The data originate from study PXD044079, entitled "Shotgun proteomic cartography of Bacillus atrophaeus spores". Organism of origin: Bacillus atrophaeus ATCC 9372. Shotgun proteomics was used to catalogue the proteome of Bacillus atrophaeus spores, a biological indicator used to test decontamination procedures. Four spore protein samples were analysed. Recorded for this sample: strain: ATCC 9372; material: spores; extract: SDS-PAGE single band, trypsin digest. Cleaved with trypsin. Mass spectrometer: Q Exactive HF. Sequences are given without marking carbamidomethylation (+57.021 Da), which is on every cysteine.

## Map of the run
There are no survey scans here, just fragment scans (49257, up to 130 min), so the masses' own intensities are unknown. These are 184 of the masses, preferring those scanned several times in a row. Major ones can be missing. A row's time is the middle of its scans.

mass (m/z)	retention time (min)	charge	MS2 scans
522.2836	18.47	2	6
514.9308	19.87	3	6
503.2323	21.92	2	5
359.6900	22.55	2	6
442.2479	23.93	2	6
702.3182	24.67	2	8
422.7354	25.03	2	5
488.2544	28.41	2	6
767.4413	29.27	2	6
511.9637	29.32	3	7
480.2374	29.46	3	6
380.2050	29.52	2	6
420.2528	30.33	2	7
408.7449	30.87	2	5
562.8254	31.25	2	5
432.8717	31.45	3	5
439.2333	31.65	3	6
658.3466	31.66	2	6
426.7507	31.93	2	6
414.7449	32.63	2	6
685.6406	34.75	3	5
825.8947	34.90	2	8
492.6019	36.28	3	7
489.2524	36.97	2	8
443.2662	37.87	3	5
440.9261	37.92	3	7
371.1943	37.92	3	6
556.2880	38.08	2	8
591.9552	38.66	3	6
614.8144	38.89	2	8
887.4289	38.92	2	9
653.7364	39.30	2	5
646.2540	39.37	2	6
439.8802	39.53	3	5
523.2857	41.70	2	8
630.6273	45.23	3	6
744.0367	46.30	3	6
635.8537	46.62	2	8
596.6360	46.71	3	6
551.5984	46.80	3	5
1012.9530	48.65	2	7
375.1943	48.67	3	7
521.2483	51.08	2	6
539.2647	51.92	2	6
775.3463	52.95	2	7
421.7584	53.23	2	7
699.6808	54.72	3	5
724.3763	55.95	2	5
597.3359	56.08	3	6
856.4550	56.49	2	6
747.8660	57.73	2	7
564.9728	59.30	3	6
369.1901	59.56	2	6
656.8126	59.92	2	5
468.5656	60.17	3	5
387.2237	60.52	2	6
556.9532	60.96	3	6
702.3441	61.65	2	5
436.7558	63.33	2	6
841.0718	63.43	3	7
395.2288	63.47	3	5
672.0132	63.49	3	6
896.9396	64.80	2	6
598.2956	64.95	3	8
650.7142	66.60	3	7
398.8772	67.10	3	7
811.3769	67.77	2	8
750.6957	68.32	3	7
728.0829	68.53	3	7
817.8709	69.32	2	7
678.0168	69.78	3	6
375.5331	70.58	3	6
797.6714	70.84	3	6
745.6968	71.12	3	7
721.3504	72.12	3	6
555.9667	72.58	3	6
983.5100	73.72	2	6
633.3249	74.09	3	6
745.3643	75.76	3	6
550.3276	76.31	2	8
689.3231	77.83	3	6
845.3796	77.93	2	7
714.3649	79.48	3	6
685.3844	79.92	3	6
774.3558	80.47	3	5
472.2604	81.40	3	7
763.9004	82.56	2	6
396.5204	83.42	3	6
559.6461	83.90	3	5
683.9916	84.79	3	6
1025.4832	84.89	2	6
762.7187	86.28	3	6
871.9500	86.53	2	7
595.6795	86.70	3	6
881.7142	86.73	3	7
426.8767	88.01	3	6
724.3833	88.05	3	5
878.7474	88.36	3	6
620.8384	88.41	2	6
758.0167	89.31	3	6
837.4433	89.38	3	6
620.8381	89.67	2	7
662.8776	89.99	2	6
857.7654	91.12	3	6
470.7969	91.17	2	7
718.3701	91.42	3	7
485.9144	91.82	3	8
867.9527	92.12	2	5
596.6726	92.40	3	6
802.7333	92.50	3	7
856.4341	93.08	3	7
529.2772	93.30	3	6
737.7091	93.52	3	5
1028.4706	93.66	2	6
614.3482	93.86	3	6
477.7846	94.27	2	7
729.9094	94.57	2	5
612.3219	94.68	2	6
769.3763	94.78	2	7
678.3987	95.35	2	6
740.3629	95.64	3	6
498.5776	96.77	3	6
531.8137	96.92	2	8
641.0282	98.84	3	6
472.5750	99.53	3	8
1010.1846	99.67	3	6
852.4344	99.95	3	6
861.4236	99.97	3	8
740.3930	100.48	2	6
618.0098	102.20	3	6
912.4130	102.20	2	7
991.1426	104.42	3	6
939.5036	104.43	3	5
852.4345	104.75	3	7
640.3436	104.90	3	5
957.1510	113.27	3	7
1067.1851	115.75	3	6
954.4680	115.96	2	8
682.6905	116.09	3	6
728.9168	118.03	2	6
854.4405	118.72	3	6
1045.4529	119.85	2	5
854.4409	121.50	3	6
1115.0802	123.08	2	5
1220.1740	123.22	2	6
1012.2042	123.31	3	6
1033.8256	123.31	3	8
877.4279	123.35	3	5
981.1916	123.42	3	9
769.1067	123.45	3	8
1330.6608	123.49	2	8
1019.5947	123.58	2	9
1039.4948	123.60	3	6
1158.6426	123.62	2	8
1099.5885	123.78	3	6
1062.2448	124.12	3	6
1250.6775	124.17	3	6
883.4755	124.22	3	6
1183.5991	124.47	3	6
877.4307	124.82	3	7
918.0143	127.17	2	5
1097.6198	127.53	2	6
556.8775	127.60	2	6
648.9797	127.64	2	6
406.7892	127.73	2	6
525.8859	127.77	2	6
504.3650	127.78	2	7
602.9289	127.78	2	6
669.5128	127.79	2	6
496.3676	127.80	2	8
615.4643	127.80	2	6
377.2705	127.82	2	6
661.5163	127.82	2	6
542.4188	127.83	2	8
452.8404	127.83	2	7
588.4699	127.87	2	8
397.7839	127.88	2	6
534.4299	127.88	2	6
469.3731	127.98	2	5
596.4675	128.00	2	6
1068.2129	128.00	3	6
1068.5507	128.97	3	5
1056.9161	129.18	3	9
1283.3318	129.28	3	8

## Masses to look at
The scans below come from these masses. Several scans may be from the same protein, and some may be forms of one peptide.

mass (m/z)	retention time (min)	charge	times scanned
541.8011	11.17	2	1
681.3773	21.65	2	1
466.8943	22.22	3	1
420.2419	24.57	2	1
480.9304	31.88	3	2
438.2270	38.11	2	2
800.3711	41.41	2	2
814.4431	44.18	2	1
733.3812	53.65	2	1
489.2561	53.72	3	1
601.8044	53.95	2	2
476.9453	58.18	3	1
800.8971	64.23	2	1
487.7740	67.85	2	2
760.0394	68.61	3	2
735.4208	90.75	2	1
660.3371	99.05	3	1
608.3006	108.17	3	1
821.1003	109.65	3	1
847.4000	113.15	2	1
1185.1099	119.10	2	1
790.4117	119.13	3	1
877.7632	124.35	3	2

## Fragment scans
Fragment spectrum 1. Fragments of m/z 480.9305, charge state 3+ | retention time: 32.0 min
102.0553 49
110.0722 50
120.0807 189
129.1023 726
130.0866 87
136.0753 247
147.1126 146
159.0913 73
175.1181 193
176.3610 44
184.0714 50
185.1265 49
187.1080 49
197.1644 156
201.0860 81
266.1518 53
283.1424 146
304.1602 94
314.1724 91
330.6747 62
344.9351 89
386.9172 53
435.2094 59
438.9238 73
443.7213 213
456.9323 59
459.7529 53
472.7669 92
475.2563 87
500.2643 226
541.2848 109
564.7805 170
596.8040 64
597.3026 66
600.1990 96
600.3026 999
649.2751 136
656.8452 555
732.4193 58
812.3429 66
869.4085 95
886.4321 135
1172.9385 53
Peptide candidates: {"KIAELPEEERAR": "almost certain, 99%"}
Source protein: Propionyl-CoA carboxylase (BATR1942_07155, A0ABM5LWY5)
Interpreted peaks:
102.0553 49 imm E
110.0722 50 unassigned
120.0807 189 unassigned
129.1023 726 unassigned
130.0866 87 unassigned
136.0753 247 unassigned
147.1126 146 unassigned
159.0913 73 unassigned
175.1181 193 y1
176.3610 44 unassigned
184.0714 50 unassigned
185.1265 49 int. IA
187.1080 49 unassigned
197.1644 156 unassigned
201.0860 81 int. AE
266.1518 53 y4++
283.1424 146 unassigned
304.1602 94 unassigned
314.1724 91 int. IAE
330.6747 62 y5++
344.9351 89 unassigned
386.9172 53 unassigned
435.2094 59 y7-NH3++
438.9238 73 unassigned
443.7213 213 y7++
456.9323 59 unassigned
459.7529 53 unassigned
472.7669 92 unassigned
475.2563 87 precursor-NH3+++
500.2643 226 y8++
541.2848 109 unassigned
564.7805 170 y9++
596.8040 64 unassigned
597.3026 66 unassigned
600.1990 96 unassigned
600.3026 999 y10++
649.2751 136 unassigned
656.8452 555 y11++
732.4193 58 unassigned
812.3429 66 unassigned
869.4085 95 y7-NH3
886.4321 135 y7
1172.9385 53 unassigned

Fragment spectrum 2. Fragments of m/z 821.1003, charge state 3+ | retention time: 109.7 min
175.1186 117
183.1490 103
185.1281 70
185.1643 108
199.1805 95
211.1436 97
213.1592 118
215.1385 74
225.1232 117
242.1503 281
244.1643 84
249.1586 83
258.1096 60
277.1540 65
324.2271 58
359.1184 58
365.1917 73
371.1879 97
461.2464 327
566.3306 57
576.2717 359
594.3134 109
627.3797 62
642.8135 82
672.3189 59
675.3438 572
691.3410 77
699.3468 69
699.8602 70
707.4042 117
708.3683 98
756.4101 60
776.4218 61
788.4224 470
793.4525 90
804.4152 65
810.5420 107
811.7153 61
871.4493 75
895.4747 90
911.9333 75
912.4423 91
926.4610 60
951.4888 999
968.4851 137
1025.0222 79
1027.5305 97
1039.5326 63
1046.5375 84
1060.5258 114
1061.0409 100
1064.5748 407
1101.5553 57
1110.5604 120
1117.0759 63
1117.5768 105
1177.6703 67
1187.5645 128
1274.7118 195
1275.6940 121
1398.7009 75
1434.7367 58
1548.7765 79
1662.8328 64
Peptide candidates: {"IQETAEKLNCPLIYLVDSAGAR": "almost certain, 99%"}
Source protein: Propionyl-CoA carboxylase (BATR1942_07155, A0ABM5LWY5)
Interpreted peaks:
175.1186 117 y1
183.1490 103 int. PL-CO
185.1281 70 unassigned
185.1643 108 int. LV-CO
199.1805 95 unassigned
211.1436 97 int. PL
213.1592 118 int. LV
215.1385 74 unassigned
225.1232 117 b2-NH3
242.1503 281 b2
244.1643 84 unassigned
249.1586 83 int. IY-CO
258.1096 60 int. QE
277.1540 65 int. IY
324.2271 58 int. PLI
359.1184 58 unassigned
365.1917 73 unassigned
371.1879 97 b3
461.2464 327 y5
566.3306 57 unassigned
576.2717 359 y6
594.3134 109 unassigned
627.3797 62 unassigned
642.8135 82 b11++
672.3189 59 b6
675.3438 572 y7
691.3410 77 unassigned
699.3468 69 b12++
699.8602 70 unassigned
707.4042 117 unassigned
708.3683 98 unassigned
756.4101 60 unassigned
776.4218 61 unassigned
788.4224 470 y8
793.4525 90 unassigned
804.4152 65 unassigned
810.5420 107 unassigned
811.7153 61 unassigned
871.4493 75 unassigned
895.4747 90 y16++
911.9333 75 unassigned
912.4423 91 unassigned
926.4610 60 unassigned
951.4888 999 y9
968.4851 137 unassigned
1025.0222 79 unassigned
1027.5305 97 b9
1039.5326 63 unassigned
1046.5375 84 unassigned
1060.5258 114 unassigned
1061.0409 100 unassigned
1064.5748 407 y10
1101.5553 57 y20-H2O++
1110.5604 120 y20++
1117.0759 63 unassigned
1117.5768 105 unassigned
1177.6703 67 y11
1187.5645 128 b10
1274.7118 195 y12
1275.6940 121 unassigned
1398.7009 75 unassigned
1434.7367 58 y13
1548.7765 79 y14
1662.8328 64 unassigned

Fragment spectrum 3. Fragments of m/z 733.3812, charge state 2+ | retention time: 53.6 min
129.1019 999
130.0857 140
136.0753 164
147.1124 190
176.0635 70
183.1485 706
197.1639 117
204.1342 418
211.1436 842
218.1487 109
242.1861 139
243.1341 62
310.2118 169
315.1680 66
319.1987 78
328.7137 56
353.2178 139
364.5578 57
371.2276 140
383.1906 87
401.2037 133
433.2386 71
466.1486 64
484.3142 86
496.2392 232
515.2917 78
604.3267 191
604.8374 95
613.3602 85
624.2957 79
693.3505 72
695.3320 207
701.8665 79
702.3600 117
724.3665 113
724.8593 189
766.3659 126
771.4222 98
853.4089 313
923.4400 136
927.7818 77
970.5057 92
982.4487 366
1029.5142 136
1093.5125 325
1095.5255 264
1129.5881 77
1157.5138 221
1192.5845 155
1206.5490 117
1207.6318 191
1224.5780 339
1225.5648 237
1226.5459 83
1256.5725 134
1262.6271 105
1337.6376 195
Peptide candidates: {"KLELESAAQYEGK": "almost certain, 99%"}
Source protein: Ferredoxin--NADP reductase (BATR1942_13885, A0ABM5M0M2)
Interpreted peaks:
129.1019 999 y1-H2O
130.0857 140 y1-NH3
136.0753 164 imm Y
147.1124 190 y1
176.0635 70 unassigned
183.1485 706 unassigned
197.1639 117 unassigned
204.1342 418 y2
211.1436 842 unassigned
218.1487 109 unassigned
242.1861 139 b2
243.1341 62 int. LE
310.2118 169 unassigned
315.1680 66 y3-H2O
319.1987 78 unassigned
328.7137 56 unassigned
353.2178 139 b3-H2O
364.5578 57 unassigned
371.2276 140 b3
383.1906 87 unassigned
401.2037 133 int. LESA
433.2386 71 unassigned
466.1486 64 unassigned
484.3142 86 b4
496.2392 232 y4
515.2917 78 unassigned
604.3267 191 unassigned
604.8374 95 unassigned
613.3602 85 b5
624.2957 79 y5
693.3505 72 unassigned
695.3320 207 y6
701.8665 79 unassigned
702.3600 117 unassigned
724.3665 113 precursor-H2O++
724.8593 189 precursor-NH3++
766.3659 126 y7
771.4222 98 b7
853.4089 313 y8
923.4400 136 unassigned
927.7818 77 unassigned
970.5057 92 b9
982.4487 366 y9
1029.5142 136 unassigned
1093.5125 325 unassigned
1095.5255 264 y10
1129.5881 77 unassigned
1157.5138 221 unassigned
1192.5845 155 unassigned
1206.5490 117 y11-H2O
1207.6318 191 unassigned
1224.5780 339 y11
1225.5648 237 unassigned
1226.5459 83 unassigned
1256.5725 134 unassigned
1262.6271 105 b11
1337.6376 195 y12
Another precursor seems to contribute: PLVSM(ox)TEM(ox)LNTAK, charge 2, m/z 733.86; its peaks: 211.1436 -> b2, 218.1487 -> y2, 310.2118 -> b3, 319.1987 -> y3, 433.2386 -> y4, 1157.5138 -> y10

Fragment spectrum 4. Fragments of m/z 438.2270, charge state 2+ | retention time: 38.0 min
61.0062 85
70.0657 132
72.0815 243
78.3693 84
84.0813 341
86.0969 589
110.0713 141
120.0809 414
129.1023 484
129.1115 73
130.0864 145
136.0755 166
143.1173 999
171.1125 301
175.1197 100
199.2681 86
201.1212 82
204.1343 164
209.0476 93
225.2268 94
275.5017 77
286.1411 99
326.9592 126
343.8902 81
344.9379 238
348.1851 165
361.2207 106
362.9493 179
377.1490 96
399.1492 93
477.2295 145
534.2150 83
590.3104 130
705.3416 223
Peptide candidates: {"GIDIESGGK": "almost certain, 99%"}
Source protein: Lipoprotein (BATR1942_00815, A0ABM5LTM9)
Interpreted peaks:
61.0062 85 unassigned
70.0657 132 unassigned
72.0815 243 unassigned
78.3693 84 unassigned
84.0813 341 imm K-NH3
86.0969 589 imm L/I
110.0713 141 unassigned
120.0809 414 unassigned
129.1023 484 y1-H2O
129.1115 73 unassigned
130.0864 145 y1-NH3
136.0755 166 unassigned
143.1173 999 a2
171.1125 301 b2
175.1197 100 unassigned
199.2681 86 unassigned
201.1212 82 unassigned
204.1343 164 y2
209.0476 93 unassigned
225.2268 94 unassigned
275.5017 77 unassigned
286.1411 99 b3
326.9592 126 unassigned
343.8902 81 unassigned
344.9379 238 unassigned
348.1851 165 y4
361.2207 106 unassigned
362.9493 179 unassigned
377.1490 96 unassigned
399.1492 93 unassigned
477.2295 145 y5
534.2150 83 unassigned
590.3104 130 y6
705.3416 223 y7

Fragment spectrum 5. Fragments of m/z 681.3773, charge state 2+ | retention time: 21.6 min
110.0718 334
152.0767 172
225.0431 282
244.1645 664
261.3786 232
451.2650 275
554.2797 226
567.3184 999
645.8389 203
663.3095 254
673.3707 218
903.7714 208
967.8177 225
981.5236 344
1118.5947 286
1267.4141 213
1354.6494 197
Peptide candidates: {"RPVAVVMNNHPK": "about even, 60%"}
Source protein: Lipoprotein (BATR1942_00815, A0ABM5LTM9), if the peptide is right
Interpreted peaks:
110.0718 334 imm H
152.0767 172 unassigned
225.0431 282 unassigned
244.1645 664 y2
261.3786 232 unassigned
451.2650 275 unassigned
554.2797 226 unassigned
567.3184 999 unassigned
645.8389 203 unassigned
663.3095 254 unassigned
673.3707 218 unassigned
903.7714 208 unassigned
967.8177 225 unassigned
981.5236 344 b9
1118.5947 286 b10
1267.4141 213 unassigned
1354.6494 197 unassigned

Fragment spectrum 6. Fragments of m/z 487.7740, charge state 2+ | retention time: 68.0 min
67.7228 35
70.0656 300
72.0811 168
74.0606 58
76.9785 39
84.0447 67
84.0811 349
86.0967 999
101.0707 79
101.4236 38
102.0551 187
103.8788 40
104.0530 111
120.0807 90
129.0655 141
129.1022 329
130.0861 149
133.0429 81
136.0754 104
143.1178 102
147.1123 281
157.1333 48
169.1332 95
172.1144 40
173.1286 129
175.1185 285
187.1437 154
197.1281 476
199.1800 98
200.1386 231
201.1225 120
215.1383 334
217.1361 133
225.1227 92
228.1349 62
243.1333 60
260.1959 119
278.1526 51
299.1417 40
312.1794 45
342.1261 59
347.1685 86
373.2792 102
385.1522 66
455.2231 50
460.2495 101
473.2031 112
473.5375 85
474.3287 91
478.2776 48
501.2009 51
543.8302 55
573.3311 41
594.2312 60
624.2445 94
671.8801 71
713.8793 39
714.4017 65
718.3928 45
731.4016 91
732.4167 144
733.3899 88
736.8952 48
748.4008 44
Peptide candidates: {"EIEETLLK": "almost certain, 99%"}
Source protein: Uncharacterized protein (BATR1942_18080, A0ABM5M356)
Interpreted peaks:
67.7228 35 unassigned
70.0656 300 unassigned
72.0811 168 unassigned
74.0606 58 imm T
76.9785 39 unassigned
84.0447 67 imm E-H2O
84.0811 349 imm K-NH3
86.0967 999 imm L/I
101.0707 79 unassigned
101.4236 38 unassigned
102.0551 187 a1
103.8788 40 unassigned
104.0530 111 unassigned
120.0807 90 unassigned
129.0655 141 unassigned
129.1022 329 y1-H2O
130.0861 149 y1-NH3
133.0429 81 unassigned
136.0754 104 unassigned
143.1178 102 unassigned
147.1123 281 y1
157.1333 48 unassigned
169.1332 95 unassigned
172.1144 40 unassigned
173.1286 129 unassigned
175.1185 285 unassigned
187.1437 154 unassigned
197.1281 476 unassigned
199.1800 98 unassigned
200.1386 231 unassigned
201.1225 120 unassigned
215.1383 334 a2
217.1361 133 unassigned
225.1227 92 b2-H2O
228.1349 62 unassigned
243.1333 60 b2
260.1959 119 y2
278.1526 51 unassigned
299.1417 40 unassigned
312.1794 45 unassigned
342.1261 59 unassigned
347.1685 86 unassigned
373.2792 102 y3
385.1522 66 unassigned
455.2231 50 unassigned
460.2495 101 unassigned
473.2031 112 unassigned
473.5375 85 unassigned
474.3287 91 y4
478.2776 48 unassigned
501.2009 51 unassigned
543.8302 55 unassigned
573.3311 41 unassigned
594.2312 60 unassigned
624.2445 94 unassigned
671.8801 71 unassigned
713.8793 39 unassigned
714.4017 65 y6-H2O
718.3928 45 unassigned
731.4016 91 unassigned
732.4167 144 y6
733.3899 88 unassigned
736.8952 48 unassigned
748.4008 44 unassigned

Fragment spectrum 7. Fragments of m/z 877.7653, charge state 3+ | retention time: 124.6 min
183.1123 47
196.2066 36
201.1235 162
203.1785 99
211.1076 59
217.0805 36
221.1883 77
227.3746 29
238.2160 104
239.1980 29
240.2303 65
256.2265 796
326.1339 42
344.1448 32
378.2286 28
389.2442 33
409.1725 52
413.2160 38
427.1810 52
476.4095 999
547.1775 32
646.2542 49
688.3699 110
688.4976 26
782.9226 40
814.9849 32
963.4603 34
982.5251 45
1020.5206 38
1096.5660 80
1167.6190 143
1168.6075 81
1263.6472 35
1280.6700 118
Peptide candidates: unassigned

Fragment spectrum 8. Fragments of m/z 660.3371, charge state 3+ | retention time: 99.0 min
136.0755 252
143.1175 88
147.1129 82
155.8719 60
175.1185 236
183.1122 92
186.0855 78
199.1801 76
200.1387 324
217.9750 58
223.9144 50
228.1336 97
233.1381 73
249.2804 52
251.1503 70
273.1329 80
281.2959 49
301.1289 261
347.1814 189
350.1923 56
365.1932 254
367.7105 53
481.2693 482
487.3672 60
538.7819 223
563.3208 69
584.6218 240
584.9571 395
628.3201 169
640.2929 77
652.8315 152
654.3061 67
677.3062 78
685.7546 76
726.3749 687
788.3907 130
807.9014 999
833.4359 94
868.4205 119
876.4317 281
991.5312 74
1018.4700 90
Peptide candidates: {"NLHYFIDDLNQFAGRR": "almost certain, 99%"}
Source protein: Ferredoxin--NADP reductase (BATR1942_13885, A0ABM5M0M2)
Interpreted peaks:
136.0755 252 imm Y
143.1175 88 unassigned
147.1129 82 unassigned
155.8719 60 unassigned
175.1185 236 y1
183.1122 92 unassigned
186.0855 78 unassigned
199.1801 76 unassigned
200.1387 324 a2
217.9750 58 unassigned
223.9144 50 unassigned
228.1336 97 b2
233.1381 73 unassigned
249.2804 52 unassigned
251.1503 70 int. LH
273.1329 80 int. HY-CO
281.2959 49 unassigned
301.1289 261 int. HY
347.1814 189 b3-H2O
350.1923 56 unassigned
365.1932 254 b3
367.7105 53 unassigned
481.2693 482 y8++
487.3672 60 unassigned
538.7819 223 y9++
563.3208 69 unassigned
584.6218 240 y14+++
584.9571 395 y14+++ iso1
628.3201 169 unassigned
640.2929 77 unassigned
652.8315 152 y11++
654.3061 67 unassigned
677.3062 78 unassigned
685.7546 76 unassigned
726.3749 687 y12++
788.3907 130 unassigned
807.9014 999 y13++
833.4359 94 unassigned
868.4205 119 unassigned
876.4317 281 y14++
991.5312 74 unassigned
1018.4700 90 b8

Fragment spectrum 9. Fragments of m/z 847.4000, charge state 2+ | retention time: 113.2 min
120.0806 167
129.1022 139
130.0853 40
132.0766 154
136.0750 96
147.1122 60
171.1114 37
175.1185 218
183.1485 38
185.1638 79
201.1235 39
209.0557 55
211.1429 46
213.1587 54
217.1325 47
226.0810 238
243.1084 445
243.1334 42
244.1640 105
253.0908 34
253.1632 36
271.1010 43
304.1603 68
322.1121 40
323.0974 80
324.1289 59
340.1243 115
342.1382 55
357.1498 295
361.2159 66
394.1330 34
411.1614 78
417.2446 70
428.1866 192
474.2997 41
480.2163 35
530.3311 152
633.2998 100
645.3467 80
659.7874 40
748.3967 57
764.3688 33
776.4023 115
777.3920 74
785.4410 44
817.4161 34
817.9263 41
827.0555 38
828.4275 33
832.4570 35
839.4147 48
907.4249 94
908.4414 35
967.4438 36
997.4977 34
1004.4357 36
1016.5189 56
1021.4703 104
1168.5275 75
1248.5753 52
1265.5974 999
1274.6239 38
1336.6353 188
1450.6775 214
Peptide candidates: {"NQNAPFNMMDLIER via the M+1 peak": "almost certain, 99%"}
Source protein: Propionyl-CoA carboxylase (BATR1942_07155, A0ABM5LWY5)
Interpreted peaks:
120.0806 167 imm F
129.1022 139 unassigned
130.0853 40 unassigned
132.0766 154 unassigned
136.0750 96 unassigned
147.1122 60 unassigned
171.1114 37 unassigned
175.1185 218 y1
183.1485 38 unassigned
185.1638 79 unassigned
201.1235 39 unassigned
209.0557 55 unassigned
211.1429 46 unassigned
213.1587 54 unassigned
217.1325 47 unassigned
226.0810 238 b2-NH3
243.1084 445 b2
243.1334 42 int. IE
244.1640 105 unassigned
253.0908 34 unassigned
253.1632 36 unassigned
271.1010 43 unassigned
304.1603 68 y2
322.1121 40 unassigned
323.0974 80 unassigned
324.1289 59 unassigned
340.1243 115 b3-NH3
342.1382 55 unassigned
357.1498 295 b3
361.2159 66 unassigned
394.1330 34 unassigned
411.1614 78 b4-NH3
417.2446 70 y3
428.1866 192 b4
474.2997 41 unassigned
480.2163 35 unassigned
530.3311 152 y4
633.2998 100 y10++
645.3467 80 y5
659.7874 40 unassigned
748.3967 57 unassigned
764.3688 33 unassigned
776.4023 115 y6
777.3920 74 unassigned
785.4410 44 unassigned
817.4161 34 unassigned
817.9263 41 unassigned
827.0555 38 unassigned
828.4275 33 unassigned
832.4570 35 unassigned
839.4147 48 unassigned
907.4249 94 y7
908.4414 35 unassigned
967.4438 36 unassigned
997.4977 34 unassigned
1004.4357 36 unassigned
1016.5189 56 unassigned
1021.4703 104 y8
1168.5275 75 unassigned
1248.5753 52 y10-NH3
1265.5974 999 y10
1274.6239 38 unassigned
1336.6353 188 y11
1450.6775 214 y12

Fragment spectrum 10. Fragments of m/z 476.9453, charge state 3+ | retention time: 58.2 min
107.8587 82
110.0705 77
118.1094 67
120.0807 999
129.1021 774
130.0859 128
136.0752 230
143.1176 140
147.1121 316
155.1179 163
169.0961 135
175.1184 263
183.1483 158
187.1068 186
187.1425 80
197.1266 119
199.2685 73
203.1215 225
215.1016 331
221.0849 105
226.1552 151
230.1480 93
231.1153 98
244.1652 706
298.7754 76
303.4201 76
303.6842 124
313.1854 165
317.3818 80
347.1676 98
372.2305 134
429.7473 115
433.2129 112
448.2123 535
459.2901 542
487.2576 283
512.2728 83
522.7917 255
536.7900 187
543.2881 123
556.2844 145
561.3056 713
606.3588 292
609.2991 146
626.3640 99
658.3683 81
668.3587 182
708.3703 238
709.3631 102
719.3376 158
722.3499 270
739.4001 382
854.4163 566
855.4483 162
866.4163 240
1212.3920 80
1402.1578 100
Peptide candidates: {"RFEKPLSDVIPK": "almost certain, 99%"}
Source protein: Propionyl-CoA carboxylase (BATR1942_07155, A0ABM5LWY5)
Interpreted peaks:
107.8587 82 unassigned
110.0705 77 unassigned
118.1094 67 unassigned
120.0807 999 imm F
129.1021 774 y1-H2O
130.0859 128 y1-NH3
136.0752 230 unassigned
143.1176 140 unassigned
147.1121 316 y1
155.1179 163 unassigned
169.0961 135 unassigned
175.1184 263 unassigned
183.1483 158 unassigned
187.1068 186 unassigned
187.1425 80 unassigned
197.1266 119 unassigned
199.2685 73 unassigned
203.1215 225 unassigned
215.1016 331 unassigned
221.0849 105 unassigned
226.1552 151 y2-H2O
230.1480 93 unassigned
231.1153 98 unassigned
244.1652 706 y2
298.7754 76 unassigned
303.4201 76 unassigned
303.6842 124 unassigned
313.1854 165 unassigned
317.3818 80 unassigned
347.1676 98 unassigned
372.2305 134 unassigned
429.7473 115 b7++
433.2129 112 b3
448.2123 535 unassigned
459.2901 542 unassigned
487.2576 283 b8++
512.2728 83 int. PLSDV
522.7917 255 unassigned
536.7900 187 b9++
543.2881 123 unassigned
556.2844 145 unassigned
561.3056 713 b4
606.3588 292 unassigned
609.2991 146 unassigned
626.3640 99 unassigned
658.3683 81 b5
668.3587 182 unassigned
708.3703 238 unassigned
709.3631 102 unassigned
719.3376 158 unassigned
722.3499 270 unassigned
739.4001 382 unassigned
854.4163 566 unassigned
855.4483 162 unassigned
866.4163 240 unassigned
1212.3920 80 unassigned
1402.1578 100 unassigned
Another precursor seems to contribute: QVRGDYFLTGDR, charge 3, m/z 476.24; its peaks: 175.1184 -> y1, 347.1676 -> y3, 448.2123 -> y4, 556.2844 -> b5, 866.4163 -> b7

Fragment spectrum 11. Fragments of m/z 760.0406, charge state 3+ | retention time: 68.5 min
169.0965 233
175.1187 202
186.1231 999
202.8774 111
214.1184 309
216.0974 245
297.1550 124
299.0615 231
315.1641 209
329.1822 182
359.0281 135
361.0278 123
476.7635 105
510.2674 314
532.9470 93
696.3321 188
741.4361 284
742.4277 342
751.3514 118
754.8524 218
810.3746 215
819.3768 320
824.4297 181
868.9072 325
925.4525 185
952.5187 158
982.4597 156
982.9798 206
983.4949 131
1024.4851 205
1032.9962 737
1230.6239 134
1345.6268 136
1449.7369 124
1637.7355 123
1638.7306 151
Peptide candidates: {"NVTNLVEYDYDKKADAYTR": "almost certain, 99%"}
Source protein: Lipoprotein (BATR1942_00815, A0ABM5LTM9)
Interpreted peaks:
169.0965 233 unassigned
175.1187 202 y1
186.1231 999 a2
202.8774 111 unassigned
214.1184 309 b2
216.0974 245 int. TN
297.1550 124 b3-H2O
299.0615 231 unassigned
315.1641 209 b3
329.1822 182 int. TNL
359.0281 135 unassigned
361.0278 123 unassigned
476.7635 105 y8++
510.2674 314 y4
532.9470 93 unassigned
696.3321 188 y6
741.4361 284 unassigned
742.4277 342 unassigned
751.3514 118 unassigned
754.8524 218 y12++
810.3746 215 y13-H2O++
819.3768 320 y13++
824.4297 181 y7
868.9072 325 y14++
925.4525 185 y15++
952.5187 158 y8
982.4597 156 y16++
982.9798 206 unassigned
983.4949 131 unassigned
1024.4851 205 y17-NH3++
1032.9962 737 y17++
1230.6239 134 y10
1345.6268 136 y11
1449.7369 124 unassigned
1637.7355 123 y13
1638.7306 151 y13 iso1

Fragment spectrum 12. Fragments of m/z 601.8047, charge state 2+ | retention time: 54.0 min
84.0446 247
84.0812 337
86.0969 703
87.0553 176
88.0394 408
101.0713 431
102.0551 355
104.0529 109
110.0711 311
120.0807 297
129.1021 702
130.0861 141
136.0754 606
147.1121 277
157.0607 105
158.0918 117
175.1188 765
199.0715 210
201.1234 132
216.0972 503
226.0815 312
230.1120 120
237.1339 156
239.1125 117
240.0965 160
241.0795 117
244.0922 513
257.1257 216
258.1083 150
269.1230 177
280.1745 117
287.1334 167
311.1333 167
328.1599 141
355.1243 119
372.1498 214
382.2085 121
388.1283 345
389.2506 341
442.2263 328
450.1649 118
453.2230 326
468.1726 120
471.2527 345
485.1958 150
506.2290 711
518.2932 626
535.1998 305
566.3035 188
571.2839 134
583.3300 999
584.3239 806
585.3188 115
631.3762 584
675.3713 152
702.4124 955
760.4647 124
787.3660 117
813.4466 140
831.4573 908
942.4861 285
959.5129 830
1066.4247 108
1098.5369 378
Peptide candidates: {"NEQEAIELTR": "almost certain, 99%"}
Source protein: Propionyl-CoA carboxylase (BATR1942_07155, A0ABM5LWY5)
Interpreted peaks:
84.0446 247 imm E-H2O
84.0812 337 unassigned
86.0969 703 imm L/I
87.0553 176 a1
88.0394 408 unassigned
101.0713 431 imm Q
102.0551 355 imm E
104.0529 109 unassigned
110.0711 311 unassigned
120.0807 297 unassigned
129.1021 702 unassigned
130.0861 141 unassigned
136.0754 606 unassigned
147.1121 277 unassigned
157.0607 105 unassigned
158.0918 117 y1-NH3
175.1188 765 y1
199.0715 210 unassigned
201.1234 132 unassigned
216.0972 503 a2
226.0815 312 b2-H2O
230.1120 120 int. EQ-CO
237.1339 156 unassigned
239.1125 117 unassigned
240.0965 160 int. EQ-H2O
241.0795 117 unassigned
244.0922 513 b2
257.1257 216 unassigned
258.1083 150 int. EQ
269.1230 177 unassigned
280.1745 117 unassigned
287.1334 167 unassigned
311.1333 167 unassigned
328.1599 141 unassigned
355.1243 119 b3-NH3
372.1498 214 b3
382.2085 121 unassigned
388.1283 345 unassigned
389.2506 341 y3
442.2263 328 int. QEAI
450.1649 118 unassigned
453.2230 326 unassigned
468.1726 120 unassigned
471.2527 345 y8-H2O++
485.1958 150 unassigned
506.2290 711 unassigned
518.2932 626 y4
535.1998 305 unassigned
566.3035 188 unassigned
571.2839 134 unassigned
583.3300 999 unassigned
584.3239 806 unassigned
585.3188 115 unassigned
631.3762 584 y5
675.3713 152 unassigned
702.4124 955 y6
760.4647 124 unassigned
787.3660 117 unassigned
813.4466 140 y7-H2O
831.4573 908 y7
942.4861 285 y8-NH3
959.5129 830 y8
1066.4247 108 unassigned
1098.5369 378 unassigned

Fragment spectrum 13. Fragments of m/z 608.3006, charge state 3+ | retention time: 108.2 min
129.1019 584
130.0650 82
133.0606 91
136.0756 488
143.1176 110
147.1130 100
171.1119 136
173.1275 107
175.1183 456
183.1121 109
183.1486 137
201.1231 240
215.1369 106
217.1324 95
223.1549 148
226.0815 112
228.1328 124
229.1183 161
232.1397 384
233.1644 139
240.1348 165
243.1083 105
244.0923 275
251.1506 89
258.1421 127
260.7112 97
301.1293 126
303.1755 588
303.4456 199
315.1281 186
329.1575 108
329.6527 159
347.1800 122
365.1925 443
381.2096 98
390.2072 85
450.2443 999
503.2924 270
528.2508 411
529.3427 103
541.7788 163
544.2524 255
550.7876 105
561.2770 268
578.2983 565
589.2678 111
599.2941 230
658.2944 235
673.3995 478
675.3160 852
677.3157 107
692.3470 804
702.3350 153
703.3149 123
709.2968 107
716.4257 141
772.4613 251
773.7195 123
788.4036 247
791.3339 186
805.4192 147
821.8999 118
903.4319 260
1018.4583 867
Relative to scan 8, this peptide measures about 156.11 Da lighter. Recurring here: that scan's b2, b3, b8 and y1.
Peptide candidates: {"NLHYFIDDLNQFAGR": "almost certain, 99%"}
Source protein: Ferredoxin--NADP reductase (BATR1942_13885, A0ABM5M0M2)
Interpreted peaks:
129.1019 584 unassigned
130.0650 82 unassigned
133.0606 91 unassigned
136.0756 488 imm Y
143.1176 110 unassigned
147.1130 100 unassigned
171.1119 136 unassigned
173.1275 107 unassigned
175.1183 456 y1
183.1121 109 unassigned
183.1486 137 unassigned
201.1231 240 int. ID-CO
215.1369 106 unassigned
217.1324 95 unassigned
223.1549 148 int. LH-CO
226.0815 112 unassigned
228.1328 124 b2
229.1183 161 int. ID
232.1397 384 y2
233.1644 139 unassigned
240.1348 165 unassigned
243.1083 105 int. NQ
244.0923 275 unassigned
251.1506 89 int. LH
258.1421 127 unassigned
260.7112 97 unassigned
301.1293 126 int. HY
303.1755 588 y3
303.4456 199 unassigned
315.1281 186 unassigned
329.1575 108 b5-H2O++
329.6527 159 b5-NH3++
347.1800 122 b3-H2O
365.1925 443 b3
381.2096 98 unassigned
390.2072 85 unassigned
450.2443 999 y4
503.2924 270 unassigned
528.2508 411 b4
529.3427 103 unassigned
541.7788 163 unassigned
544.2524 255 unassigned
550.7876 105 unassigned
561.2770 268 y5-NH3
578.2983 565 y5
589.2678 111 unassigned
599.2941 230 unassigned
658.2944 235 b5-NH3
673.3995 478 unassigned
675.3160 852 b5
677.3157 107 unassigned
692.3470 804 y6
702.3350 153 unassigned
703.3149 123 unassigned
709.2968 107 unassigned
716.4257 141 unassigned
772.4613 251 unassigned
773.7195 123 unassigned
788.4036 247 b6
791.3339 186 unassigned
805.4192 147 y7
821.8999 118 unassigned
903.4319 260 b7
1018.4583 867 b8

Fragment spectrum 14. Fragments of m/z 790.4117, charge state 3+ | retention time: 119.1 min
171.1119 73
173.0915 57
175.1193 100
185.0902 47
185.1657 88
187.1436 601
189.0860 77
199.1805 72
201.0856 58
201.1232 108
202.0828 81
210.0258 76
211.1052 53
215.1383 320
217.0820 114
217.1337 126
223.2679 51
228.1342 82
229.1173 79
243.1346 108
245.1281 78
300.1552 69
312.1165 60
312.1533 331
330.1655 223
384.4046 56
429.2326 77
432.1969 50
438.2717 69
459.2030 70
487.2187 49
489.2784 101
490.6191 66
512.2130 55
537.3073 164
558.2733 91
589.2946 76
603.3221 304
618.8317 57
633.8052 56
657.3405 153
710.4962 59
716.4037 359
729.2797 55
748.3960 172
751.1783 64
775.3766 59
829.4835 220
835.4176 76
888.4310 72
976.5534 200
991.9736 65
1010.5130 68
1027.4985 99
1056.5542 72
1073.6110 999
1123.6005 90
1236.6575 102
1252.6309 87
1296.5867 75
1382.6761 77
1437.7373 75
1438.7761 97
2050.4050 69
Peptide candidates: {"DTLVEVQFSNYPFLLNNTVR": "almost certain, 99%"}
Source protein: Uncharacterized protein (BATR1942_18080, A0ABM5M356)
Interpreted peaks:
171.1119 73 unassigned
173.0915 57 unassigned
175.1193 100 y1
185.0902 47 unassigned
185.1657 88 unassigned
187.1436 601 int. TL-CO
189.0860 77 a2
199.1805 72 unassigned
201.0856 58 unassigned
201.1232 108 int. TV
202.0828 81 int. SN
210.0258 76 unassigned
211.1052 53 int. VE-H2O
215.1383 320 int. TL
217.0820 114 b2
217.1337 126 int. PF-CO
223.2679 51 unassigned
228.1342 82 int. VQ
229.1173 79 int. VE
243.1346 108 unassigned
245.1281 78 int. PF
300.1552 69 unassigned
312.1165 60 unassigned
312.1533 331 b3-H2O
330.1655 223 b3
384.4046 56 unassigned
429.2326 77 b4
432.1969 50 unassigned
438.2717 69 unassigned
459.2030 70 unassigned
487.2187 49 unassigned
489.2784 101 y4
490.6191 66 unassigned
512.2130 55 int. FSNY
537.3073 164 y9++
558.2733 91 b5
589.2946 76 unassigned
603.3221 304 y5
618.8317 57 y10++
633.8052 56 unassigned
657.3405 153 b6
710.4962 59 unassigned
716.4037 359 y6
729.2797 55 unassigned
748.3960 172 unassigned
751.1783 64 unassigned
775.3766 59 unassigned
829.4835 220 y7
835.4176 76 unassigned
888.4310 72 unassigned
976.5534 200 y8
991.9736 65 unassigned
1010.5130 68 unassigned
1027.4985 99 unassigned
1056.5542 72 unassigned
1073.6110 999 y9
1123.6005 90 unassigned
1236.6575 102 y10
1252.6309 87 unassigned
1296.5867 75 b11
1382.6761 77 unassigned
1437.7373 75 y12
1438.7761 97 unassigned
2050.4050 69 unassigned

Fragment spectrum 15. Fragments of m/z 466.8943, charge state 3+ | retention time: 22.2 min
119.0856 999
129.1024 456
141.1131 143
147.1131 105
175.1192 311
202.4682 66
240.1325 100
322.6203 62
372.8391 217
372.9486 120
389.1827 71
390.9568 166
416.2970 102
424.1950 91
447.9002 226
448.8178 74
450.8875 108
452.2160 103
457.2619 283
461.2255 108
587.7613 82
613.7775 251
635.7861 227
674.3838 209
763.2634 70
Peptide candidates: {"KKADSMGDDIYR": "highly likely, 90%"}
Source protein: Uncharacterized protein (BATR1942_02115, A0ABM5LU02)
Interpreted peaks:
119.0856 999 unassigned
129.1024 456 b2++
141.1131 143 unassigned
147.1131 105 unassigned
175.1192 311 y1
202.4682 66 unassigned
240.1325 100 unassigned
322.6203 62 unassigned
372.8391 217 unassigned
372.9486 120 unassigned
389.1827 71 unassigned
390.9568 166 unassigned
416.2970 102 unassigned
424.1950 91 y11+++
447.9002 226 unassigned
448.8178 74 unassigned
450.8875 108 unassigned
452.2160 103 unassigned
457.2619 283 unassigned
461.2255 108 precursor-NH3+++
587.7613 82 unassigned
613.7775 251 unassigned
635.7861 227 y11++
674.3838 209 unassigned
763.2634 70 unassigned

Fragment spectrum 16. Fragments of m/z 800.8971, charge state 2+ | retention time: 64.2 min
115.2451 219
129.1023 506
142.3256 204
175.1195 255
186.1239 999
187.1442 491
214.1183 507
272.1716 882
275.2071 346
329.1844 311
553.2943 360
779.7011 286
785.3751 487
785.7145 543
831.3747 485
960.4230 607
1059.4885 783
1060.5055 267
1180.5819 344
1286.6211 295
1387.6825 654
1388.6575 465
Compared with scan 11, this peptide measures about 677.32 Da lighter. Recurring here: that scan's b2. Moved by the same mass: scan 11's y10 to 553.2943 (y4 here), y13 to 960.4230 (y7 here).
Peptide candidates: {"NVTNLVEYDYDKK": "almost certain, 99%"}
Source protein: Lipoprotein (BATR1942_00815, A0ABM5LTM9)
Interpreted peaks:
115.2451 219 unassigned
129.1023 506 y1-H2O
142.3256 204 unassigned
175.1195 255 unassigned
186.1239 999 a2
187.1442 491 unassigned
214.1183 507 b2
272.1716 882 unassigned
275.2071 346 y2
329.1844 311 unassigned
553.2943 360 y4
779.7011 286 unassigned
785.3751 487 unassigned
785.7145 543 unassigned
831.3747 485 y6
960.4230 607 y7
1059.4885 783 y8
1060.5055 267 unassigned
1180.5819 344 unassigned
1286.6211 295 y10
1387.6825 654 y11
1388.6575 465 unassigned

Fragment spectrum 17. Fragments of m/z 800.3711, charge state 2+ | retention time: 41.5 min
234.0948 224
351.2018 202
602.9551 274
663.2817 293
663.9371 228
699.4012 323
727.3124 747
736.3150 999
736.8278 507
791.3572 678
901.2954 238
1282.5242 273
Peptide candidates: {"AVEAYQEIMRMQM": "less likely, 25%"}
Source protein: Flagellar hook-basal body complex protein FliE (fliE, A0ABM5LW93), if the peptide is right
Interpreted peaks:
234.0948 224 unassigned
351.2018 202 unassigned
602.9551 274 unassigned
663.2817 293 unassigned
663.9371 228 unassigned
699.4012 323 unassigned
727.3124 747 unassigned
736.3150 999 unassigned
736.8278 507 unassigned
791.3572 678 b7
901.2954 238 unassigned
1282.5242 273 unassigned

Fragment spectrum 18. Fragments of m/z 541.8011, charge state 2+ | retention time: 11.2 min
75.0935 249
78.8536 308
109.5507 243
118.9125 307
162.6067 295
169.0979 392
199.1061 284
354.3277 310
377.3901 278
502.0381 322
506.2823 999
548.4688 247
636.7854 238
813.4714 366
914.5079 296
Peptide candidates: {"APTSQTRPPK": "highly likely, 90%"}
Source protein: Propionyl-CoA carboxylase (BATR1942_07155, A0ABM5LWY5)
Interpreted peaks:
75.0935 249 unassigned
78.8536 308 unassigned
109.5507 243 unassigned
118.9125 307 unassigned
162.6067 295 unassigned
169.0979 392 b2
199.1061 284 unassigned
354.3277 310 unassigned
377.3901 278 unassigned
502.0381 322 unassigned
506.2823 999 y9++
548.4688 247 unassigned
636.7854 238 unassigned
813.4714 366 y7
914.5079 296 y8

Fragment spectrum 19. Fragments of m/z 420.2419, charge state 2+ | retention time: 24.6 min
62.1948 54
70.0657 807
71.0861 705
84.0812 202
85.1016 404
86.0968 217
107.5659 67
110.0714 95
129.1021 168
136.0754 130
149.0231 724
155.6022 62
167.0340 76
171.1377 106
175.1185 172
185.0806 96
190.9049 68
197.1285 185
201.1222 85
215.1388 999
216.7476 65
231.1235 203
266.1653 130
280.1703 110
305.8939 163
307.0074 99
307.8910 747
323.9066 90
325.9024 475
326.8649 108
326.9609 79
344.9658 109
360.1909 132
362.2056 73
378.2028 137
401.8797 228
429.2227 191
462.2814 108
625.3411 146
Peptide candidates: {"KHPVYPV": "highly likely, 95%"}
Source protein: Propionyl-CoA carboxylase (BATR1942_07155, A0ABM5LWY5)
Interpreted peaks:
62.1948 54 unassigned
70.0657 807 imm P
71.0861 705 unassigned
84.0812 202 imm K-NH3
85.1016 404 unassigned
86.0968 217 unassigned
107.5659 67 unassigned
110.0714 95 imm H
129.1021 168 unassigned
136.0754 130 imm Y
149.0231 724 unassigned
155.6022 62 unassigned
167.0340 76 unassigned
171.1377 106 unassigned
175.1185 172 unassigned
185.0806 96 unassigned
190.9049 68 unassigned
197.1285 185 y2-H2O
201.1222 85 unassigned
215.1388 999 y2
216.7476 65 unassigned
231.1235 203 unassigned
266.1653 130 b2
280.1703 110 unassigned
305.8939 163 unassigned
307.0074 99 unassigned
307.8910 747 unassigned
323.9066 90 unassigned
325.9024 475 unassigned
326.8649 108 unassigned
326.9609 79 unassigned
344.9658 109 unassigned
360.1909 132 y3-H2O
362.2056 73 unassigned
378.2028 137 y3
401.8797 228 unassigned
429.2227 191 unassigned
462.2814 108 b4
625.3411 146 b5

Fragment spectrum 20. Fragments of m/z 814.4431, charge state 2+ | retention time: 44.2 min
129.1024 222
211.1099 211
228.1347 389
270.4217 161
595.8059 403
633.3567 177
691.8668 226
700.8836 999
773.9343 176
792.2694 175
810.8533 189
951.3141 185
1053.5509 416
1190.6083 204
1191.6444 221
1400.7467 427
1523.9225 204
Peptide candidates: {"VQPLHSTSLFENKK": "about even, 60%"}
Source protein: Ferredoxin--NADP reductase (BATR1942_13885, A0ABM5M0M2), if the peptide is right
Interpreted peaks:
129.1024 222 y1-H2O
211.1099 211 b2-NH3
228.1347 389 b2
270.4217 161 unassigned
595.8059 403 y10++
633.3567 177 unassigned
691.8668 226 y12-H2O++
700.8836 999 y12++
773.9343 176 unassigned
792.2694 175 unassigned
810.8533 189 unassigned
951.3141 185 unassigned
1053.5509 416 y9
1190.6083 204 y10
1191.6444 221 unassigned
1400.7467 427 y12
1523.9225 204 unassigned

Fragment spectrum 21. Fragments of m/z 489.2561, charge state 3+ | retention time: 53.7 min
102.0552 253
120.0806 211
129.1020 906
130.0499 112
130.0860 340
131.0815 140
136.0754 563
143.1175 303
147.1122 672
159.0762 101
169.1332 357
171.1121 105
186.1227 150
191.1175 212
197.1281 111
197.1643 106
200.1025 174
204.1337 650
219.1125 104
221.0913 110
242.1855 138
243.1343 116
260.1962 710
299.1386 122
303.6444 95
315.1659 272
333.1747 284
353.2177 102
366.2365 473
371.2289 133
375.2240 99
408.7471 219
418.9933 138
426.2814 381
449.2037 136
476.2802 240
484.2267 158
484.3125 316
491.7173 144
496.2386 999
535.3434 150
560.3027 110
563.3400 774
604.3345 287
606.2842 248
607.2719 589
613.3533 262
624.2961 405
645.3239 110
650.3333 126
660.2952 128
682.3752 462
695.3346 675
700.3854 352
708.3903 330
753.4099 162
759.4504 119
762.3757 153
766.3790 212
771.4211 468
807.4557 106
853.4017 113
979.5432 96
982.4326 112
The same neutral mass as scan 3, in a different charge state and at about the same time. Shared peaks include scan 3's b5, b7, y1, y2, y4, y5, y6 and y8.
Peptide candidates: {"KLELESAAQYEGK": "almost certain, 99%"}
Source protein: Ferredoxin--NADP reductase (BATR1942_13885, A0ABM5M0M2)
Interpreted peaks:
102.0552 253 imm E
120.0806 211 unassigned
129.1020 906 y1-H2O
130.0499 112 unassigned
130.0860 340 y1-NH3
131.0815 140 int. SA-CO
136.0754 563 imm Y
143.1175 303 unassigned
147.1122 672 y1
159.0762 101 int. SA
169.1332 357 unassigned
171.1121 105 unassigned
186.1227 150 y2-H2O
191.1175 212 unassigned
197.1281 111 unassigned
197.1643 106 unassigned
200.1025 174 int. AQ
204.1337 650 y2
219.1125 104 unassigned
221.0913 110 unassigned
242.1855 138 b2
243.1343 116 int. LE
260.1962 710 unassigned
299.1386 122 unassigned
303.6444 95 y5-H2O++
315.1659 272 y3-H2O
333.1747 284 y3
353.2177 102 b3-H2O
366.2365 473 unassigned
371.2289 133 b3
375.2240 99 unassigned
408.7471 219 unassigned
418.9933 138 unassigned
426.2814 381 unassigned
449.2037 136 unassigned
476.2802 240 unassigned
484.2267 158 unassigned
484.3125 316 b4
491.7173 144 unassigned
496.2386 999 y4
535.3434 150 unassigned
560.3027 110 unassigned
563.3400 774 unassigned
604.3345 287 unassigned
606.2842 248 y5-H2O
607.2719 589 y5-NH3
613.3533 262 b5
624.2961 405 y5
645.3239 110 unassigned
650.3333 126 unassigned
660.2952 128 unassigned
682.3752 462 b6-H2O
695.3346 675 y6
700.3854 352 b6
708.3903 330 unassigned
753.4099 162 b7-H2O
759.4504 119 unassigned
762.3757 153 unassigned
766.3790 212 unassigned
771.4211 468 b7
807.4557 106 unassigned
853.4017 113 y8
979.5432 96 unassigned
982.4326 112 unassigned
Another precursor seems to contribute: GIVRHPVGYIDLK, charge 3, m/z 489.62; its peaks: 171.1121 -> b2, 260.1962 -> y2, 375.2240 -> y3, 426.2814 -> b4, 563.3400 -> b5, 708.3903 -> y6, 807.4557 -> y7, 979.5432 -> b9

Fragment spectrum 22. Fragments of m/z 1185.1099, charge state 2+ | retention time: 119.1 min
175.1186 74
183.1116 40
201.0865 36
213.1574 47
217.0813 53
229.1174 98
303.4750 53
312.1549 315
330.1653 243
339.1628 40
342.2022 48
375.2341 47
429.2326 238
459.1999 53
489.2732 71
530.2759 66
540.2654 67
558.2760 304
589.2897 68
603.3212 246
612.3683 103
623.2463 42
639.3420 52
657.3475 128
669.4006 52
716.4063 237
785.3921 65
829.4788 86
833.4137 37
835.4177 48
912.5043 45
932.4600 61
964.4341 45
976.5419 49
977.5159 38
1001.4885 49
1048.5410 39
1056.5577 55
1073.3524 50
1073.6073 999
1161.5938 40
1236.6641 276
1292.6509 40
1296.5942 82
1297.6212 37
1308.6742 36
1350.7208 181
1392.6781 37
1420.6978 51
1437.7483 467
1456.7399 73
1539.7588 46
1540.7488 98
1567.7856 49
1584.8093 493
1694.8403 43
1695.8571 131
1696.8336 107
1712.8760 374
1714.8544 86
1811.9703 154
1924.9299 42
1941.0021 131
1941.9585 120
Same neutral mass as scan 14, in a different charge state and at about the same time. Shared peaks include that scan's y4, y5, y6, y7, y8, y9, y10 and y12.
Peptide candidates: {"DTLVEVQFSNYPFLLNNTVR": "almost certain, 99%"}
Source protein: Uncharacterized protein (BATR1942_18080, A0ABM5M356)
Interpreted peaks:
175.1186 74 y1
183.1116 40 unassigned
201.0865 36 unassigned
213.1574 47 int. LV
217.0813 53 b2
229.1174 98 int. VE
303.4750 53 unassigned
312.1549 315 b3-H2O
330.1653 243 b3
339.1628 40 unassigned
342.2022 48 int. LVE
375.2341 47 y3
429.2326 238 b4
459.1999 53 unassigned
489.2732 71 y4
530.2759 66 unassigned
540.2654 67 b5-H2O
558.2760 304 b5
589.2897 68 unassigned
603.3212 246 y5
612.3683 103 unassigned
623.2463 42 unassigned
639.3420 52 b6-H2O
657.3475 128 b6
669.4006 52 unassigned
716.4063 237 y6
785.3921 65 b7
829.4788 86 y7
833.4137 37 unassigned
835.4177 48 unassigned
912.5043 45 unassigned
932.4600 61 b8
964.4341 45 unassigned
976.5419 49 y8
977.5159 38 unassigned
1001.4885 49 b9-H2O
1048.5410 39 unassigned
1056.5577 55 unassigned
1073.3524 50 unassigned
1073.6073 999 y9
1161.5938 40 unassigned
1236.6641 276 y10
1292.6509 40 unassigned
1296.5942 82 b11
1297.6212 37 unassigned
1308.6742 36 unassigned
1350.7208 181 y11
1392.6781 37 unassigned
1420.6978 51 y12-NH3
1437.7483 467 y12
1456.7399 73 unassigned
1539.7588 46 unassigned
1540.7488 98 b13
1567.7856 49 y13-NH3
1584.8093 493 y13
1694.8403 43 y14-H2O
1695.8571 131 y14-NH3
1696.8336 107 unassigned
1712.8760 374 y14
1714.8544 86 unassigned
1811.9703 154 y15
1924.9299 42 unassigned
1941.0021 131 y16
1941.9585 120 unassigned

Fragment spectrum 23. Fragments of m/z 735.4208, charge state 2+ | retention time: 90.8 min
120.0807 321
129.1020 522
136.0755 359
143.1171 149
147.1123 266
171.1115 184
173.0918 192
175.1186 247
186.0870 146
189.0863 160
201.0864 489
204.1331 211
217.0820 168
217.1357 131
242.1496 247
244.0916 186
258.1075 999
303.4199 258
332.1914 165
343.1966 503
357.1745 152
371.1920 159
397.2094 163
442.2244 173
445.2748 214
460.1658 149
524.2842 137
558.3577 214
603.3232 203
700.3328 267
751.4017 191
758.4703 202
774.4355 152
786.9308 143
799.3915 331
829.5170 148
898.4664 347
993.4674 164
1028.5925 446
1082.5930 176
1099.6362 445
Peptide candidates: {"AEGIAAQATVLIQKG": "almost certain, 99%"}
Source protein: 2-C-methyl-D-erythritol 2,4-cyclodiphosphate synthase (ispF, A0ABM5M3I9)
Interpreted peaks:
120.0807 321 unassigned
129.1020 522 unassigned
136.0755 359 unassigned
143.1171 149 unassigned
147.1123 266 unassigned
171.1115 184 unassigned
173.0918 192 a2
175.1186 247 unassigned
186.0870 146 unassigned
189.0863 160 unassigned
201.0864 489 b2
204.1331 211 y2
217.0820 168 unassigned
217.1357 131 unassigned
242.1496 247 int. GIA
244.0916 186 unassigned
258.1075 999 b3
303.4199 258 unassigned
332.1914 165 y3
343.1966 503 a4
357.1745 152 unassigned
371.1920 159 b4
397.2094 163 unassigned
442.2244 173 b5
445.2748 214 y4
460.1658 149 unassigned
524.2842 137 unassigned
558.3577 214 y5
603.3232 203 unassigned
700.3328 267 unassigned
751.4017 191 unassigned
758.4703 202 y7
774.4355 152 unassigned
786.9308 143 unassigned
799.3915 331 unassigned
829.5170 148 y8
898.4664 347 unassigned
993.4674 164 unassigned
1028.5925 446 y10
1082.5930 176 unassigned
1099.6362 445 y11

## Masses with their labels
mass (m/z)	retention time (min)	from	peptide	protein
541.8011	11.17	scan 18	APTSQTRPPK	Propionyl-CoA carboxylase (A0ABM5LWY5)
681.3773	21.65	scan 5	RPVAVVMNNHPK (uncertain)	Lipoprotein (A0ABM5LTM9), if the peptide is right
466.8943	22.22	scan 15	KKADSMGDDIYR	Uncharacterized protein (A0ABM5LU02)
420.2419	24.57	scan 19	KHPVYPV	Propionyl-CoA carboxylase (A0ABM5LWY5)
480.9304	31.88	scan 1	KIAELPEEERAR	Propionyl-CoA carboxylase (A0ABM5LWY5)
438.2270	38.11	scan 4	GIDIESGGK	Lipoprotein (A0ABM5LTM9)
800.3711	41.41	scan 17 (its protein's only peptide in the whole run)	AVEAYQEIMRMQM (only a guess)	fliE, if the peptide is right (rests on one peptide)
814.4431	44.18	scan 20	VQPLHSTSLFENKK (uncertain)	Ferredoxin--NADP reductase (A0ABM5M0M2), if the peptide is right
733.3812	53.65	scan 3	KLELESAAQYEGK	Ferredoxin--NADP reductase (A0ABM5M0M2)
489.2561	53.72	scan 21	KLELESAAQYEGK	Ferredoxin--NADP reductase (A0ABM5M0M2)
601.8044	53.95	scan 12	NEQEAIELTR	Propionyl-CoA carboxylase (A0ABM5LWY5)
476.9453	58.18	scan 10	RFEKPLSDVIPK	Propionyl-CoA carboxylase (A0ABM5LWY5)
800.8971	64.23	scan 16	NVTNLVEYDYDKK	Lipoprotein (A0ABM5LTM9)
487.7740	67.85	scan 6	EIEETLLK	Uncharacterized protein (A0ABM5M356)
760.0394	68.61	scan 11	NVTNLVEYDYDKKADAYTR	Lipoprotein (A0ABM5LTM9)
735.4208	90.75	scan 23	AEGIAAQATVLIQKG	ispF
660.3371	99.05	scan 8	NLHYFIDDLNQFAGRR	Ferredoxin--NADP reductase (A0ABM5M0M2)
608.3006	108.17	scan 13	NLHYFIDDLNQFAGR	Ferredoxin--NADP reductase (A0ABM5M0M2)
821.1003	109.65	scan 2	IQETAEKLNCPLIYLVDSAGAR	Propionyl-CoA carboxylase (A0ABM5LWY5)
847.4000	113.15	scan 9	NQNAPFNMMDLIER via the M+1 peak	Propionyl-CoA carboxylase (A0ABM5LWY5)
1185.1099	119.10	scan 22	DTLVEVQFSNYPFLLNNTVR	Uncharacterized protein (A0ABM5M356)
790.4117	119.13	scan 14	DTLVEVQFSNYPFLLNNTVR	Uncharacterized protein (A0ABM5M356)
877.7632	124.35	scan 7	unknown	-

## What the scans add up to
- Scans 1, 2, 9, 10, 12, 18 and 19: 7 peptides of Propionyl-CoA carboxylase (BATR1942_07155, A0ABM5LWY5). These scans cover residues 103-124, 225-234, 248-283, 437-448 and 503-509 of its 509 residues.
- Scans 3, 8, 13 and 21: 3 peptides of Ferredoxin--NADP reductase (BATR1942_13885, A0ABM5M0M2). These scans cover residues 128-156 of its 333 residues. Scan 20 may belong here too.
- Scans 4, 11 and 16: 3 peptides of Lipoprotein (BATR1942_00815, A0ABM5LTM9). These scans cover residues 211-229 and 267-275 of its 331 residues. Scan 5 may belong here too.
- Scans 6, 14 and 22: 2 peptides of Uncharacterized protein (BATR1942_18080, A0ABM5M356). These scans cover residues 22-29 and 89-108 of its 223 residues.